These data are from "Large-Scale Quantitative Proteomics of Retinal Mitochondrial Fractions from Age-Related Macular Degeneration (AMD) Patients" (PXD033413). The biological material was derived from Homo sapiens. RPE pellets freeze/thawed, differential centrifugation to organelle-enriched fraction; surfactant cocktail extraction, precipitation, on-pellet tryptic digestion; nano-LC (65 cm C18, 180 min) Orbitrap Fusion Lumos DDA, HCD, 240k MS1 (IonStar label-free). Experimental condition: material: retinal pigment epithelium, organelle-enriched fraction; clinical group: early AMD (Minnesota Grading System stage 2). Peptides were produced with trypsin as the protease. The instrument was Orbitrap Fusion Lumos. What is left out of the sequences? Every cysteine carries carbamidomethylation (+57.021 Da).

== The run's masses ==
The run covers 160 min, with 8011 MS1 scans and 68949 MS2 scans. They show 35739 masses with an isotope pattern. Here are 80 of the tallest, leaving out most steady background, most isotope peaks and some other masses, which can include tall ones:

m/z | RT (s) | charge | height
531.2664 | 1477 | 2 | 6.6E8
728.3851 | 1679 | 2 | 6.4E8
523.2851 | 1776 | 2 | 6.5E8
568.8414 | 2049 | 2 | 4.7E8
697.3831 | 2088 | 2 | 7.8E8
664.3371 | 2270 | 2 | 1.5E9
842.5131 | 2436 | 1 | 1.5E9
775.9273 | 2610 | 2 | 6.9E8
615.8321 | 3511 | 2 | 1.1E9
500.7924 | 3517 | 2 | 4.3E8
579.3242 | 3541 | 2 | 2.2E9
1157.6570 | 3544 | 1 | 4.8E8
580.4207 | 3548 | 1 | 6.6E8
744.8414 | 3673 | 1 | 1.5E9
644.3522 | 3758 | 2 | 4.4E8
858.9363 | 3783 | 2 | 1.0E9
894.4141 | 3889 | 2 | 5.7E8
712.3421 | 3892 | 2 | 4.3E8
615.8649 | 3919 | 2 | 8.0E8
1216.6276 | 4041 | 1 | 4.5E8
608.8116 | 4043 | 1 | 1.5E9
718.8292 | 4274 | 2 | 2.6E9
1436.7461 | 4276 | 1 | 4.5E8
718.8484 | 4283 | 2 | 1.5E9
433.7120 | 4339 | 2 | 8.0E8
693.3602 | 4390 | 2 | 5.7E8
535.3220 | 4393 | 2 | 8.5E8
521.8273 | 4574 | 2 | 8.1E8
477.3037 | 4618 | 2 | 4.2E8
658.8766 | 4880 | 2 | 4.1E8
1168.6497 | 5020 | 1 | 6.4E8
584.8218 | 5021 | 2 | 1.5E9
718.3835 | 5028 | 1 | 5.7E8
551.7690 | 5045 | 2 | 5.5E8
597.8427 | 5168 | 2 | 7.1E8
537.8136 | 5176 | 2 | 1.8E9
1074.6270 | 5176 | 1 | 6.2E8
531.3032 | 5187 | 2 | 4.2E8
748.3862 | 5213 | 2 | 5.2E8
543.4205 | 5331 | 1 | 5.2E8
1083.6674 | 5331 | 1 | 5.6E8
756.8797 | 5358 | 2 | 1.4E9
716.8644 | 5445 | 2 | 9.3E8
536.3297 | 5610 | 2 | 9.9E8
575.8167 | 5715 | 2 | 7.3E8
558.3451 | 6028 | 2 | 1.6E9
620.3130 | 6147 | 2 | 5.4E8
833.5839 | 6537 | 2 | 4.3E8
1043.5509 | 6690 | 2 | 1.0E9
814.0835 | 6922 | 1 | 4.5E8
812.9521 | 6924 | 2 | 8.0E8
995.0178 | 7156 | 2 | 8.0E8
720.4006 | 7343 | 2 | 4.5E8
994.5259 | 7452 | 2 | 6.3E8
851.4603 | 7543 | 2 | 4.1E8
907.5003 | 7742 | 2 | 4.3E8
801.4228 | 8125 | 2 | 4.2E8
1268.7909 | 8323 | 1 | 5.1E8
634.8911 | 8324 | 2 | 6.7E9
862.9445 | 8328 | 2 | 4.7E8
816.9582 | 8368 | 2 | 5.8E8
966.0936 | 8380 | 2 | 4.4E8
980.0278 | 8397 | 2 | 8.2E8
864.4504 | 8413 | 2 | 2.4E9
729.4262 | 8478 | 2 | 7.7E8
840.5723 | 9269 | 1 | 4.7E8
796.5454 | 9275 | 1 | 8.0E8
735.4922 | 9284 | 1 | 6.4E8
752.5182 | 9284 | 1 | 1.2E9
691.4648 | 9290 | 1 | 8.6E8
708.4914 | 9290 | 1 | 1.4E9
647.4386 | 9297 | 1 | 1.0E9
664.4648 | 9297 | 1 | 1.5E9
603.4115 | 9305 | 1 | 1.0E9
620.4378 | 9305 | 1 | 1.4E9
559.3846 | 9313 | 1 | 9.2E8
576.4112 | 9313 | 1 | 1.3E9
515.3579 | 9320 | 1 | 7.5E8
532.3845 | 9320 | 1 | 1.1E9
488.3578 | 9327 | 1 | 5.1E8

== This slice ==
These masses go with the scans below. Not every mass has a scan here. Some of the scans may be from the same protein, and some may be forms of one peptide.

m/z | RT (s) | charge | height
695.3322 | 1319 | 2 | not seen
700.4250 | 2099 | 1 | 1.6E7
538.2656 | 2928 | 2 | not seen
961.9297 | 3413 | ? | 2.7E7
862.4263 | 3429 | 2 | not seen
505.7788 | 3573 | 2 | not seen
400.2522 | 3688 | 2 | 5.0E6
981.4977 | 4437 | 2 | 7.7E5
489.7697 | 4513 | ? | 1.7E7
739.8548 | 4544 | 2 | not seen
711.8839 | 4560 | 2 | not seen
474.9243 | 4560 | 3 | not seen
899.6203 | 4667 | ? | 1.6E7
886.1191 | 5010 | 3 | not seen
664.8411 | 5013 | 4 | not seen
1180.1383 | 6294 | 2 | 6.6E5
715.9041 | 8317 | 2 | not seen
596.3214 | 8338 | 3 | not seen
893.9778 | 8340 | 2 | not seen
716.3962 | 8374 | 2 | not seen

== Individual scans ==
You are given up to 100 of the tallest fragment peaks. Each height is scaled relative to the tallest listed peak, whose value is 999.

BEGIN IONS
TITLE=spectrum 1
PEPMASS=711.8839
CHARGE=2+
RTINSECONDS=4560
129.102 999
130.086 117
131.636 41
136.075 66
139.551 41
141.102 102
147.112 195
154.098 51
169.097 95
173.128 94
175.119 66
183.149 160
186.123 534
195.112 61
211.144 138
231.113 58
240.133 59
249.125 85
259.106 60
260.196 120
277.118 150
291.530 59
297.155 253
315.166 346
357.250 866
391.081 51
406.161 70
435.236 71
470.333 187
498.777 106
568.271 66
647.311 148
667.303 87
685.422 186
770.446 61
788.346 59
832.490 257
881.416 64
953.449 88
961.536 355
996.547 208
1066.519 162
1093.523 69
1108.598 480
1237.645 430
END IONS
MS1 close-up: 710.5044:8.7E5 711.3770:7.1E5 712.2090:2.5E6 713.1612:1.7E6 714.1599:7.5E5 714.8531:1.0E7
Top hit: GKEFEFSQLPLK (confidence 0.99)
Protein: Signal recognition particle receptor subunit beta (SRPRB, Q9Y5M8)
Peak identities: [(129.102, "y1-H2O"), (357.250, "y3"), (186.123, "b2"), (1108.598, "y9"), (1237.645, "y10"), (961.536, "y8"), (315.166, "b3"), (832.490, "y7"), (297.155, "b3-H2O"), (147.112, "y1"), (470.333, "y4"), (685.422, "y6"), (1066.519, "b9"), (183.149, "internal-LP-CO"), (277.118, "internal-EF"), (211.144, "internal-LP"), (260.196, "y2"), (130.086, "y1-NH3"), (169.097, "b2-NH3"), (249.125, "internal-EF-CO"), (406.161, "internal-EFE"), (259.106, "internal-EF-H2O")]

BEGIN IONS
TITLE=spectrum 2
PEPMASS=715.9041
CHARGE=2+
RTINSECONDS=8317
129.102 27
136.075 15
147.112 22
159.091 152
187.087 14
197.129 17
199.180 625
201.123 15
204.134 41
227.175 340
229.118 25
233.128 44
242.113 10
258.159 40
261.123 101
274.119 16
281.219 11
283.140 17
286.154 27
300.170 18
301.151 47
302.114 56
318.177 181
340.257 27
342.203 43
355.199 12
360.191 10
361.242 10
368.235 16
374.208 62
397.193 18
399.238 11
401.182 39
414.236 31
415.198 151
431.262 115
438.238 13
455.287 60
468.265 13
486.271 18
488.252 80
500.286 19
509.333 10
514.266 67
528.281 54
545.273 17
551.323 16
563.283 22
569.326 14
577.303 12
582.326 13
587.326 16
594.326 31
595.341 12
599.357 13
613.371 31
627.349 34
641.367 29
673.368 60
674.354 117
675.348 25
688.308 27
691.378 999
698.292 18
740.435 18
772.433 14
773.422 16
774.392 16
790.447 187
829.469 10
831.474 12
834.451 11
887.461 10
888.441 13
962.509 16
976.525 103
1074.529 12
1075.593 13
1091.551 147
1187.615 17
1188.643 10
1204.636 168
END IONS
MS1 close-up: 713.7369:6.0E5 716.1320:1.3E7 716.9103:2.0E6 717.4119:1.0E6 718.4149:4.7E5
Top hit: LILDWVPYINGK (confidence 0.99)
Protein: Cytochrome b-c1 complex subunit 10 (UQCR11, O14957)
Peak identities: [(691.378, "y6"), (199.180, "a2"), (227.175, "b2"), (790.447, "y7"), (318.177, "y3"), (1204.636, "y10"), (159.091, "immonium W"), (415.198, "internal-LDW"), (1091.551, "y9"), (674.354, "y6-NH3"), (431.262, "y4"), (976.525, "y8"), (261.123, "internal-PY"), (488.252, "internal-PYIN"), (514.266, "internal-LDWV"), (374.208, "internal-PYI"), (455.287, "b4"), (302.114, "internal-DW"), (528.281, "internal-ILDW"), (301.151, "y3-NH3"), (233.128, "internal-PY-CO"), (342.203, "internal-ILD"), (204.134, "y2"), (258.159, "internal-WV-CO"), (401.182, "internal-DWV"), (414.236, "y4-NH3"), (594.326, "y5"), (613.371, "a5"), (641.367, "b5"), (340.257, "b3"), (286.154, "internal-WV"), (129.102, "y1-H2O"), (229.118, "internal-LD"), (147.112, "y1"), (740.435, "b6"), (197.129, "internal-VP"), (545.273, "internal-PYING"), (1187.615, "y10-NH3"), (274.119, "internal-DW-CO"), (773.422, "y7-NH3"), (201.123, "internal-LD-CO"), (136.075, "immonium Y"), (1074.529, "y9-NH3"), (577.303, "y5-NH3"), (360.191, "internal-VPY")]

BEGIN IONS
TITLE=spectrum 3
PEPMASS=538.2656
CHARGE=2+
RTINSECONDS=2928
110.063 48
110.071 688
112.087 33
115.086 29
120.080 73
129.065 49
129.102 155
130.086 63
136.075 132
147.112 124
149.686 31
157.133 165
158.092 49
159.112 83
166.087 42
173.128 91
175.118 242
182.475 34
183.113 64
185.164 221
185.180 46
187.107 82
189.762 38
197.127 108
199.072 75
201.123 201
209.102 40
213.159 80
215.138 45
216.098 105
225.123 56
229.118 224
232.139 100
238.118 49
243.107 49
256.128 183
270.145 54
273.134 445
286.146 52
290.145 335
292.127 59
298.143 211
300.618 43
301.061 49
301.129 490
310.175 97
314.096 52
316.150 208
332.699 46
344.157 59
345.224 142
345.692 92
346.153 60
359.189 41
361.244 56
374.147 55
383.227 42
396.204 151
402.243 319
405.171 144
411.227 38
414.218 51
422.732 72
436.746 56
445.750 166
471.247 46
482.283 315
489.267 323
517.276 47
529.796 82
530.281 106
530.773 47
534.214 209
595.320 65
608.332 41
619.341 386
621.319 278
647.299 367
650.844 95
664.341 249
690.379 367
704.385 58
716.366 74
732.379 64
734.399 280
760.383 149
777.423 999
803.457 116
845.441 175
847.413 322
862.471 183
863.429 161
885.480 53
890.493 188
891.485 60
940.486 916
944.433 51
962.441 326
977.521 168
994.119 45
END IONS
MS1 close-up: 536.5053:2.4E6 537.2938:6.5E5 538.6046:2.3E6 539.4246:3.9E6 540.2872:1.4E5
Top hit: not identified

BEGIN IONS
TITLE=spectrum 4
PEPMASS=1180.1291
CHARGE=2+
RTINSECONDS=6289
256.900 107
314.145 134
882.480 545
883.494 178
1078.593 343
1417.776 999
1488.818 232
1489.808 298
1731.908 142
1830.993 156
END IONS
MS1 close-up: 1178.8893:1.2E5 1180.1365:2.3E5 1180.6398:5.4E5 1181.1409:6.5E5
Top hit: AMRGIVN[+0.9840]GAAPELPVPTGGPAVGAR (confidence 0.90)
Protein: V-type proton ATPase subunit B, brain isoform (ATP6V1B2, P21281)
Peak identities: [(1417.776, "y15"), (882.480, "y10"), (1078.593, "y12"), (1488.818, "y16"), (1830.993, "y20"), (1731.908, "y19")]

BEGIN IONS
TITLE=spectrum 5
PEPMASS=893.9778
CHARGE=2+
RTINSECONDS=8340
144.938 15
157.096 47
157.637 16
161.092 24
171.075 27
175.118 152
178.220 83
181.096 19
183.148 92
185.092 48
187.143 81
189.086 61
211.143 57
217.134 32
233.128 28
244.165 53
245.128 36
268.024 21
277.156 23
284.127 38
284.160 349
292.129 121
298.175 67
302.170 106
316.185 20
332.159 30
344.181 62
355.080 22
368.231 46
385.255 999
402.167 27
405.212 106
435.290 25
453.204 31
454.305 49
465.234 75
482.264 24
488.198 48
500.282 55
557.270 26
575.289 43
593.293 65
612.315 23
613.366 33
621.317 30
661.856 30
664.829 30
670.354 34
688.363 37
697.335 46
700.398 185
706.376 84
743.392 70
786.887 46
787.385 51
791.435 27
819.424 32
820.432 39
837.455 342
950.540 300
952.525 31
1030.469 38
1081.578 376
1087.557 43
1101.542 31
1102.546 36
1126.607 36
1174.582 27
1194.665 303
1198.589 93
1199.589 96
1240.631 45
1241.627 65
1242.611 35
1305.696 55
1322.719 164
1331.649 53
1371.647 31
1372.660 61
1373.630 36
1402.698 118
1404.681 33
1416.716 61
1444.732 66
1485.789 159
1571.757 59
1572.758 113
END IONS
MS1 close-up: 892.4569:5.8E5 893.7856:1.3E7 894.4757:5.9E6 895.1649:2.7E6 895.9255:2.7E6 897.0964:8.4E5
Top hit: STIYQLMLHSLDPLR (confidence 0.99)
Protein: Sodium/potassium/calcium exchanger 1 (SLC24A1, O60721)
Peak identities: [(385.255, "y3"), (1081.578, "y9"), (284.160, "b3-H2O"), (837.455, "y7"), (1194.665, "y10"), (950.540, "y8"), (700.398, "y6"), (1322.719, "y11"), (1485.789, "y12"), (175.118, "y1"), (292.129, "internal-YQ"), (1402.698, "b12"), (302.170, "b3"), (405.212, "internal-IYQ"), (183.148, "internal-PL-CO"), (706.376, "b6"), (465.234, "b4"), (743.392, "y12^2"), (593.293, "b5"), (189.086, "b2"), (211.143, "internal-PL"), (1305.696, "y11-NH3"), (500.282, "y4"), (368.231, "y3-NH3"), (1087.557, "b9"), (820.432, "y7-NH3"), (688.363, "b6-H2O"), (613.366, "y5"), (453.204, "internal-HSLD"), (661.856, "y11^2"), (171.075, "b2-H2O"), (1174.582, "b10"), (482.264, "y4-H2O"), (161.092, "a2"), (277.156, "internal-IY")]

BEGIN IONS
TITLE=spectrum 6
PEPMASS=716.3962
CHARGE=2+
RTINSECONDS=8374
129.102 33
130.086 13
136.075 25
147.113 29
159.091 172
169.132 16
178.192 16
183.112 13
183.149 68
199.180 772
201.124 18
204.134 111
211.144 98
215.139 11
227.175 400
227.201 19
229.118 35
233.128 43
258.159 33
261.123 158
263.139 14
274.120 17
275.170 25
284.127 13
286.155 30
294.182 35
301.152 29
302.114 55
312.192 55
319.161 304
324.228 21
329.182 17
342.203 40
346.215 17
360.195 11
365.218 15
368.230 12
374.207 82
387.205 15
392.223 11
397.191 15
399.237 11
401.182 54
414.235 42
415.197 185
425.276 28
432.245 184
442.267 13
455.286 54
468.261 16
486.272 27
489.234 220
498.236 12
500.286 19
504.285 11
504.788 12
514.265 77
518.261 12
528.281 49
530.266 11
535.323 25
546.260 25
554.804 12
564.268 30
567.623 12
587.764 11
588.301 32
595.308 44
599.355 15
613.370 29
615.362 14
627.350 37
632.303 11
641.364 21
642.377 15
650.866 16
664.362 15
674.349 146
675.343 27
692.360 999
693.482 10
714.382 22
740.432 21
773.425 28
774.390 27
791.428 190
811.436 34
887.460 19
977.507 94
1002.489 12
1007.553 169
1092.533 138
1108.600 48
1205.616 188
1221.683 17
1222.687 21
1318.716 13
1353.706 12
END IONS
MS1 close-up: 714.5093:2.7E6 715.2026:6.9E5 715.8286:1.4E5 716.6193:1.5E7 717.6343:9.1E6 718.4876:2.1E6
Against scan 2, the neutral mass is about 0.98 Da heavier. The peaks in common include scan 2's b2, b4, b5, b6, y1 and y2. Moved by the same mass: that scan's y3 to 319.161, y4 to 432.245, y5 to 595.308, y6 to 692.360, y7 to 791.428.
Top hit: LILDWVPYIN[+0.9840]GK (confidence 0.99)
Protein: Cytochrome b-c1 complex subunit 10 (UQCR11, O14957)
Peak identities: [(692.360, "y6"), (199.180, "a2"), (227.175, "b2"), (319.161, "y3"), (489.234, "internal-PYIN[+0.9840]"), (791.428, "y7"), (1205.616, "y10"), (415.197, "internal-LDW"), (432.245, "y4"), (159.091, "immonium W"), (261.123, "internal-PY"), (1092.533, "y9"), (204.134, "y2"), (977.507, "y8"), (374.207, "internal-PYI"), (514.265, "internal-LDWV"), (302.114, "internal-DW"), (455.286, "b4"), (401.182, "internal-DWV"), (528.281, "internal-ILDW"), (595.308, "y5"), (233.128, "internal-PY-CO"), (414.235, "y4-H2O"), (342.203, "internal-ILD"), (229.118, "internal-LD"), (129.102, "y1-H2O"), (258.159, "internal-WV-CO"), (286.155, "internal-WV"), (613.370, "a5"), (147.113, "y1"), (301.152, "y3-H2O"), (136.075, "immonium Y"), (740.432, "b6"), (641.364, "b5"), (201.124, "internal-LD-CO"), (274.120, "internal-DW-CO"), (130.086, "y1-NH3"), (498.236, "internal-DWVP")]

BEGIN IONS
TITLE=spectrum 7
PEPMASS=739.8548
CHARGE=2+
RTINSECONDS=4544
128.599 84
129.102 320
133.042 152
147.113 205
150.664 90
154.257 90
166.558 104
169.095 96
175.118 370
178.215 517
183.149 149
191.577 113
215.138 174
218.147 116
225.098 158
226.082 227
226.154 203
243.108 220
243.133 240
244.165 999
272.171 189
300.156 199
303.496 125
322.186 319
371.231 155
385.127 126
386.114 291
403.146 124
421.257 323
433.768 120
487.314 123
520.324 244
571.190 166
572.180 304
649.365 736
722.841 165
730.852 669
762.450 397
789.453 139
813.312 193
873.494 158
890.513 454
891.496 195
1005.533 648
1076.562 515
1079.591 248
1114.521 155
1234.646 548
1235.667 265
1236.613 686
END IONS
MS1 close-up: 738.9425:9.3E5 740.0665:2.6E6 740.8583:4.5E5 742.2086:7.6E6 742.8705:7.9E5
Top hit: QNCADQIEVVFR (confidence 0.99)
Protein: Large ribosomal subunit protein mL65 (MRPS30, Q9NP92)
Peak identities: [(649.365, "y5"), (1236.613, "y10"), (730.852, "parent-H2O^2"), (1005.533, "y8"), (1076.562, "y9"), (890.513, "y7"), (762.450, "y6"), (175.118, "y1"), (421.257, "y3"), (322.186, "y2"), (572.180, "b5-NH3"), (386.114, "b3-NH3"), (520.324, "y4"), (243.133, "internal-IE"), (226.082, "b2-NH3"), (243.108, "b2"), (813.312, "b7-NH3"), (215.138, "internal-IE-CO"), (571.190, "b5-H2O"), (225.098, "b2-H2O"), (873.494, "y7-NH3"), (133.042, "immonium C(cam)"), (385.127, "b3-H2O")]

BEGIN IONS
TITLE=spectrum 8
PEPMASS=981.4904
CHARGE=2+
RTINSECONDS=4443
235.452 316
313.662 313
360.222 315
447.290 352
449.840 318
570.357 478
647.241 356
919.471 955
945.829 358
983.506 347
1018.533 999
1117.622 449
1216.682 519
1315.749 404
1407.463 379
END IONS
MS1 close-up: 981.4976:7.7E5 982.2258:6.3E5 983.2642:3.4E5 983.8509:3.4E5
Top hit: [+42.0106]-SNKCDVVVVGGGISGMAAAK (confidence 0.90)
Protein: Amine oxidase [flavin-containing] B (MAOB, P27338)
Peak identities: [(1018.533, "y12"), (919.471, "y11"), (1216.682, "y14"), (1117.622, "y13"), (1315.749, "y15"), (647.241, "b5"), (360.222, "y4")]

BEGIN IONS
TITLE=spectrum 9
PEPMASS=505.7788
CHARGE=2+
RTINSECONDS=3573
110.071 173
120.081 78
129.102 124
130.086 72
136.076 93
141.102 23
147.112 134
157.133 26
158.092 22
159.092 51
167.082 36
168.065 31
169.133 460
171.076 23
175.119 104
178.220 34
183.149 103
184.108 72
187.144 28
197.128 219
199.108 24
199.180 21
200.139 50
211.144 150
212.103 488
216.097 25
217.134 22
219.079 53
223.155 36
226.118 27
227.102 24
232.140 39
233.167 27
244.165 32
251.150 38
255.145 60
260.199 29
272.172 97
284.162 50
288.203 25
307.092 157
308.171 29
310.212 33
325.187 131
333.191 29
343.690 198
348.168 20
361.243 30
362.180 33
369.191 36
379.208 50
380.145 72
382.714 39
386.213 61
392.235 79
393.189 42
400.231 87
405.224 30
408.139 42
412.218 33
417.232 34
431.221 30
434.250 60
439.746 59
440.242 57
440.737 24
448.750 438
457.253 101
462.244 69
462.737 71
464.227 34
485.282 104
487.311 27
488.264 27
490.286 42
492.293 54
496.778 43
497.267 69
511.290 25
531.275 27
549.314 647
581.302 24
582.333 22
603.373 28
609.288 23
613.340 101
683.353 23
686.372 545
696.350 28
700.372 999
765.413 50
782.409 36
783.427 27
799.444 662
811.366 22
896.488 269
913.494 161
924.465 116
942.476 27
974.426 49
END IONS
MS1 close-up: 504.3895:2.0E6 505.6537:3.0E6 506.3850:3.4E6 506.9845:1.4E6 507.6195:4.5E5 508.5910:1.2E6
Top hit: PNLHGLFGR (confidence 0.99)
Protein: Cytochrome c (CYCS, P99999)
Peak identities: [(549.314, "y5"), (686.372, "y6"), (212.103, "b2"), (343.690, "y6^2"), (110.071, "immonium H"), (913.494, "y8"), (325.187, "b3"), (175.119, "y1"), (457.253, "y8^2"), (400.231, "y7^2"), (120.081, "immonium F"), (184.108, "a2"), (497.267, "parent-NH3^2"), (462.244, "b4"), (434.250, "a4"), (492.293, "y4"), (379.208, "y3"), (496.778, "parent-H2O^2"), (232.140, "y2"), (251.150, "internal-LH"), (223.155, "internal-LH-CO"), (362.180, "y3-NH3"), (308.171, "internal-LHG"), (158.092, "y1-NH3")]

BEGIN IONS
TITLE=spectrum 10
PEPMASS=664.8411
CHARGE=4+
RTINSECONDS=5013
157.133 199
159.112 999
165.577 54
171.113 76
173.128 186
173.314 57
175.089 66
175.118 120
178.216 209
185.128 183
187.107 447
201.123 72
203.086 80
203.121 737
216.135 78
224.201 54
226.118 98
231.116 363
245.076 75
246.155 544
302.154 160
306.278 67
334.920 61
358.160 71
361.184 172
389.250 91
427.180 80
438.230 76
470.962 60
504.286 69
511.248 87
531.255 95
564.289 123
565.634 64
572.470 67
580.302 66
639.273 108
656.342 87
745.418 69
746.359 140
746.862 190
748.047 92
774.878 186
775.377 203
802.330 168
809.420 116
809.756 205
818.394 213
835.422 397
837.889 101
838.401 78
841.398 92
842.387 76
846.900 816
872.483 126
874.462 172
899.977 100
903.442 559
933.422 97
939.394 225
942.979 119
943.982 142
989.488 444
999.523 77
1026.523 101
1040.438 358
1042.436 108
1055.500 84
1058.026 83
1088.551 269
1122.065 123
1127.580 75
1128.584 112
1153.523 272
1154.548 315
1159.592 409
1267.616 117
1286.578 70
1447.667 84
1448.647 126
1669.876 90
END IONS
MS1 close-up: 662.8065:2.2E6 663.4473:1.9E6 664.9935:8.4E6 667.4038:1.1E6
Top hit: VMALEDLSKPGDGAIAVDELQDNKK (confidence 0.99)
Protein: Sodium/potassium/calcium exchanger 1 (SLC24A1, O60721)
Peak identities: [(203.121, "a2"), (989.488, "y8"), (1159.592, "y10"), (835.422, "y16^2"), (231.116, "b2"), (1088.551, "y9"), (809.756, "y23^3 isotope"), (874.462, "y7"), (302.154, "b3"), (942.979, "y18^2"), (809.420, "y23^3"), (748.047, "y21^3"), (389.250, "y3"), (511.248, "internal-PGDGAI"), (999.523, "y19^2"), (358.160, "internal-LED"), (745.418, "y6"), (580.302, "y10^2")]
Probable co-eluting peptide: SVIGSGPQLLTHYYDDAR/3 at m/z 664.66, with y1 175.118, b2 187.107, y2 246.155, y3 361.184, y5 639.273, y6 802.330, y7 939.394, y8 1040.438, y9 1153.523

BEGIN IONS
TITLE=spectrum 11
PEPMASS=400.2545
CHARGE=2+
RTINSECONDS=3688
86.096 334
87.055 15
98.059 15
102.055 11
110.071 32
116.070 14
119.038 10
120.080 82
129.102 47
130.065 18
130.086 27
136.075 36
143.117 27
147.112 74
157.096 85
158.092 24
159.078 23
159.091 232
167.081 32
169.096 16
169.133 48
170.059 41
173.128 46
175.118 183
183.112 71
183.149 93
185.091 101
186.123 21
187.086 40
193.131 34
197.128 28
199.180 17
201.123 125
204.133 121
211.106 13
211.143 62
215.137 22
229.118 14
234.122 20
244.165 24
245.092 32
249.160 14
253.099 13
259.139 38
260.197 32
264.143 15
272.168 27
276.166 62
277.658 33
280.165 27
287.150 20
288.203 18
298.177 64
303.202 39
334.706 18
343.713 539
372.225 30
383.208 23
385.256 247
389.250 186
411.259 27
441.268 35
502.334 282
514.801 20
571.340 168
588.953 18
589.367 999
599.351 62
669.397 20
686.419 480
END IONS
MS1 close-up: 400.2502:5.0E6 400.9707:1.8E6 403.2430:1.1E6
Top hit: LPSLLTR (confidence 0.99)
Protein: Sodium/potassium/calcium exchanger 1 (SLC24A1, O60721)
Peak identities: [(589.367, "y5"), (343.713, "y6^2"), (686.419, "y6"), (86.096, "immonium L/I"), (502.334, "y4"), (389.250, "y3"), (175.118, "y1"), (201.123, "internal-SL"), (185.091, "internal-PS"), (183.149, "a2"), (157.096, "internal-PS-CO"), (183.112, "internal-SL-H2O"), (298.177, "b3"), (211.143, "b2"), (276.166, "y2"), (173.128, "internal-SL-CO"), (259.139, "y2-NH3"), (193.131, "b2-H2O"), (167.081, "internal-PS-H2O"), (372.225, "y3-NH3"), (197.128, "internal-LT-H2O"), (280.165, "b3-H2O"), (411.259, "b4"), (158.092, "y1-NH3"), (215.137, "internal-LT"), (669.397, "y6-NH3"), (334.706, "y6-H2O^2")]

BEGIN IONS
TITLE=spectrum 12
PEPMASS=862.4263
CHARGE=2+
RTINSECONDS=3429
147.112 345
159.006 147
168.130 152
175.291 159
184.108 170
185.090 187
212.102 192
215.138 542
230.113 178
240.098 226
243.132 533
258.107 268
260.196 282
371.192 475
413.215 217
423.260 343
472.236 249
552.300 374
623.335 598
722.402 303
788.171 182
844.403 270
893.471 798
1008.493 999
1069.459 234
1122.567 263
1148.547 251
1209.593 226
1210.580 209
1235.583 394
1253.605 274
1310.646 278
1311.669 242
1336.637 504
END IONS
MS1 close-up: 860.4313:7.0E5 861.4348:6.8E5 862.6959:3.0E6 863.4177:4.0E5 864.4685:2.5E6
Top hit: IEQTSRDGN[+0.9840]VAEYLK (confidence 0.85)
Protein: Transmembrane and coiled-coil domain protein 3 (TMCC3, Q9ULS5)
Peak identities: [(623.335, "y5"), (215.138, "a2"), (243.132, "b2"), (1336.637, "y12-NH3"), (371.192, "b3"), (1235.583, "y11-NH3"), (552.300, "y4"), (147.112, "y1"), (423.260, "y3"), (722.402, "y6"), (260.196, "y2"), (258.107, "internal-EQ"), (1148.547, "y10-NH3"), (472.236, "b4"), (240.098, "internal-EQ-H2O"), (212.102, "internal-QT-H2O"), (230.113, "internal-QT")]

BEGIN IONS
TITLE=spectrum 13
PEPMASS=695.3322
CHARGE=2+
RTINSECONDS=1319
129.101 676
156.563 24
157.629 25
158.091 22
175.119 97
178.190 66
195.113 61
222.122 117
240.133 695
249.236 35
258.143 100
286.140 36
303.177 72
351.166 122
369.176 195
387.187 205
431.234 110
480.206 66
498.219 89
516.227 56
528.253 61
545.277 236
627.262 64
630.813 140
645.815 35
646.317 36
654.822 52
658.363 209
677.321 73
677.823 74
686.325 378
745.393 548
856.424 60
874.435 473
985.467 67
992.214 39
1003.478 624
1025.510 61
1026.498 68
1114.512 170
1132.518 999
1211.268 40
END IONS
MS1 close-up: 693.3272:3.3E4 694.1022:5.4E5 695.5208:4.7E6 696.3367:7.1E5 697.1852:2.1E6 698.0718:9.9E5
Top hit: EKEEESLNQGAR (confidence 0.99)
Protein: Sodium/potassium/calcium exchanger 1 (SLC24A1, O60721)
Peak identities: [(1132.518, "y10"), (240.133, "b2-H2O"), (1003.478, "y9"), (745.393, "y7"), (874.435, "y8"), (686.325, "parent-H2O^2"), (545.277, "y5"), (658.363, "y6"), (387.187, "b3"), (369.176, "b3-H2O"), (1114.512, "y10-H2O"), (630.813, "y11^2"), (431.234, "y4"), (258.143, "b2"), (175.119, "y1"), (498.219, "b4-H2O"), (303.177, "y3"), (985.467, "y9-H2O"), (627.262, "b5-H2O"), (528.253, "y5-NH3"), (856.424, "y8-H2O"), (516.227, "b4"), (158.091, "y1-NH3")]

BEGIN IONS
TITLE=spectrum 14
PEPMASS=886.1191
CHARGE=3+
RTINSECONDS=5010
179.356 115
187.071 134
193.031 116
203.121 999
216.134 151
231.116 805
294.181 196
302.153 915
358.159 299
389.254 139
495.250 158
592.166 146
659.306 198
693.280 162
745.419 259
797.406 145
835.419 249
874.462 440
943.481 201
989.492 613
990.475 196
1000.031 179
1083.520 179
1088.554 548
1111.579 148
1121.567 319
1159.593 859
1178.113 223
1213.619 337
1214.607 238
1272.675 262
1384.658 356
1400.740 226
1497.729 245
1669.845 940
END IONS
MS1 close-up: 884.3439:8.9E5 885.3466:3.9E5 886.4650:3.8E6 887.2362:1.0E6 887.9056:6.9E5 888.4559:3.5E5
The same neutral mass as scan 10, at another charge and at about the same time. Shared peaks include scan 10's b3, y3, y6, y7, y8, y9, y10 and y16^2.
Top hit: VMALEDLSKPGDGAIAVDELQDNKK (confidence 0.99)
Protein: Sodium/potassium/calcium exchanger 1 (SLC24A1, O60721)
Peak identities: [(203.121, "a2"), (1669.845, "y16"), (302.153, "b3"), (1159.593, "y10"), (231.116, "b2"), (989.492, "y8"), (1088.554, "y9"), (874.462, "y7"), (1384.658, "b14"), (1213.619, "y23^2"), (1121.567, "y21^2"), (358.159, "internal-LED"), (1272.675, "y11"), (745.419, "y6"), (835.419, "y16^2"), (1497.729, "y14-H2O"), (1400.740, "y13"), (1178.113, "y22^2"), (659.306, "b6"), (495.250, "y8^2"), (216.134, "internal-SK"), (389.254, "y3")]

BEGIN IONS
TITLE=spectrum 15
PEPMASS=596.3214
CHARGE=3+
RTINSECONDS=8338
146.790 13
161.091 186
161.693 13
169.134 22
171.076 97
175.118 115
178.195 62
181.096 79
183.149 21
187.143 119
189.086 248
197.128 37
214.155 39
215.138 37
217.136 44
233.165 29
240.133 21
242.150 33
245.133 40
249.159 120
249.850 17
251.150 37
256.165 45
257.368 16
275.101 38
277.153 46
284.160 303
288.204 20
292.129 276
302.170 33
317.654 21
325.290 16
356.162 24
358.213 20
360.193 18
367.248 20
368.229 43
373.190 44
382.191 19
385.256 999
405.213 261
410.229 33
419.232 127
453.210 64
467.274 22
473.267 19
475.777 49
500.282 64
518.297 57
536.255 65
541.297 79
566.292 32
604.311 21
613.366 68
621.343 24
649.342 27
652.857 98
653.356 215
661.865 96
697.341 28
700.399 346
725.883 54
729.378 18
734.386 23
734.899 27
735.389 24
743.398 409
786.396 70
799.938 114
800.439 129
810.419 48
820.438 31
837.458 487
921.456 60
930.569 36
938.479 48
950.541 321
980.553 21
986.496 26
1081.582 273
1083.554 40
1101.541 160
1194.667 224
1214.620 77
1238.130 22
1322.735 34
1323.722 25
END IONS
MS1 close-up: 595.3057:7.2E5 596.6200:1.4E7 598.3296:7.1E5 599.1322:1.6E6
Same neutral mass as scan 5, in a different charge state and at about the same time. The peaks in common include scan 5's y6, y7, y8, y9, y10, y11, y11^2 and y12^2.
Top hit: STIYQLMLHSLDPLR (confidence 0.99)
Protein: Sodium/potassium/calcium exchanger 1 (SLC24A1, O60721)
Peak identities: [(385.256, "y3"), (837.458, "y7"), (743.398, "y12^2"), (700.399, "y6"), (950.541, "y8"), (284.160, "b3-H2O"), (292.129, "internal-YQ"), (1081.582, "y9"), (405.213, "internal-IYQ"), (189.086, "b2"), (1194.667, "y10"), (653.356, "y11-NH3^2"), (161.091, "a2"), (800.439, "y13^2 isotope"), (419.232, "y7^2"), (249.159, "internal-IY-CO"), (187.143, "internal-TI-CO"), (175.118, "y1"), (799.938, "y13^2"), (652.857, "y11-H2O^2"), (171.076, "b2-H2O"), (661.865, "y11^2"), (541.297, "y9^2"), (613.366, "y5"), (536.255, "internal-YQLM"), (453.210, "internal-HSLD"), (500.282, "y4"), (518.297, "internal-IYQL"), (475.777, "y8^2"), (277.153, "internal-IY"), (373.190, "internal-QLM"), (217.136, "internal-LM-CO"), (368.229, "y3-NH3"), (245.133, "internal-LM"), (214.155, "internal-QL-CO"), (251.150, "internal-LH"), (215.138, "internal-TI"), (197.128, "internal-TI-H2O"), (1322.735, "y11"), (302.170, "b3"), (410.229, "y7-H2O^2"), (242.150, "internal-QL"), (820.438, "y7-NH3"), (734.386, "y12-H2O^2"), (288.204, "y2"), (358.213, "internal-LML"), (382.191, "internal-MLH")]

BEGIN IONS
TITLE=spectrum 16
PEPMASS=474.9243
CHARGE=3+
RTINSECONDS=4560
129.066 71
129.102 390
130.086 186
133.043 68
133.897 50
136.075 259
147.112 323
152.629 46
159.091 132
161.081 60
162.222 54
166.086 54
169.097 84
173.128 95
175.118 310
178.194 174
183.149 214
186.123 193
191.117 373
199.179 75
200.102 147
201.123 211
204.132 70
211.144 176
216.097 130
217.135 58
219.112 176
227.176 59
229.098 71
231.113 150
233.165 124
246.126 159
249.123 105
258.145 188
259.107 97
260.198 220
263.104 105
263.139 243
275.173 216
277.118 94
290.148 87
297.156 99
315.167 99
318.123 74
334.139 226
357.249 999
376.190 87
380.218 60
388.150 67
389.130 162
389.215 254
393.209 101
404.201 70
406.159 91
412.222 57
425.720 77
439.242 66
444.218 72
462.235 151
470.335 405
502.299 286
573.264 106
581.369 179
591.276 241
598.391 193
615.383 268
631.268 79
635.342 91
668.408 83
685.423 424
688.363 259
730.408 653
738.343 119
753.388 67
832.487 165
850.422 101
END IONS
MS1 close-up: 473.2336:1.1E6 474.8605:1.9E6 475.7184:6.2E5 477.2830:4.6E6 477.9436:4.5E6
Same neutral mass as scan 1, at another charge and at about the same time. Recurring here: that scan's b2, b3, y1, y2, y3, y4, y6 and y7.
Top hit: GKEFEFSQLPLK (confidence 0.99)
Protein: Signal recognition particle receptor subunit beta (SRPRB, Q9Y5M8)
Peak identities: [(357.249, "y3"), (685.423, "y6"), (470.335, "y4"), (129.102, "y1-H2O"), (147.112, "y1"), (591.276, "b5"), (260.198, "y2"), (186.123, "b2"), (598.391, "y5"), (130.086, "y1-NH3"), (581.369, "y5-NH3"), (832.487, "y7"), (462.235, "b4"), (738.343, "b6"), (573.264, "b5-H2O"), (315.167, "b3"), (297.156, "b3-H2O"), (406.159, "internal-EFE"), (169.097, "b2-NH3"), (444.218, "b4-H2O"), (388.150, "internal-EFE-H2O")]

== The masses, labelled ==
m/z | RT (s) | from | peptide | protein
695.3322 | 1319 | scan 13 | EKEEESLNQGAR | SLC24A1
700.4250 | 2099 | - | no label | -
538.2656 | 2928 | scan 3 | no label | -
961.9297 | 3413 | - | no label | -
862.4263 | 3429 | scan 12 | IEQTSRDGN[+0.9840]VAEYLK | TMCC3
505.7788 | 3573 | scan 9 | PNLHGLFGR | CYCS
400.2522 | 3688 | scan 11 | LPSLLTR | SLC24A1
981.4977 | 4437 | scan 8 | [+42.0106]-SNKCDVVVVGGGISGMAAAK | MAOB
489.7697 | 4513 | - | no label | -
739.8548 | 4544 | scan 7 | QNCADQIEVVFR | MRPS30
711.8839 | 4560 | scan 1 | GKEFEFSQLPLK | SRPRB
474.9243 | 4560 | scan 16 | GKEFEFSQLPLK | SRPRB
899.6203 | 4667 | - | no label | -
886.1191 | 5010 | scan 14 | VMALEDLSKPGDGAIAVDELQDNKK | SLC24A1
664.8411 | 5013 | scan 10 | VMALEDLSKPGDGAIAVDELQDNKK | SLC24A1
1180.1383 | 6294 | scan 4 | AMRGIVN[+0.9840]GAAPELPVPTGGPAVGAR | ATP6V1B2
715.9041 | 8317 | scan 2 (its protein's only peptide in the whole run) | LILDWVPYINGK | UQCR11 (rests on one peptide)
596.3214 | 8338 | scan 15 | STIYQLMLHSLDPLR | SLC24A1
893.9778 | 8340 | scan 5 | STIYQLMLHSLDPLR | SLC24A1
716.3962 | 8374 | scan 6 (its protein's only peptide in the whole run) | LILDWVPYIN[+0.9840]GK | UQCR11 (rests on one peptide)

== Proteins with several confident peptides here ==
- Scans 5, 10, 11, 13, 14 and 15: 4 peptides of Sodium/potassium/calcium exchanger 1 (SLC24A1, O60721). These scans cover residues 622-646, 649-655, 669-683 and 690-701 of its 1099 residues.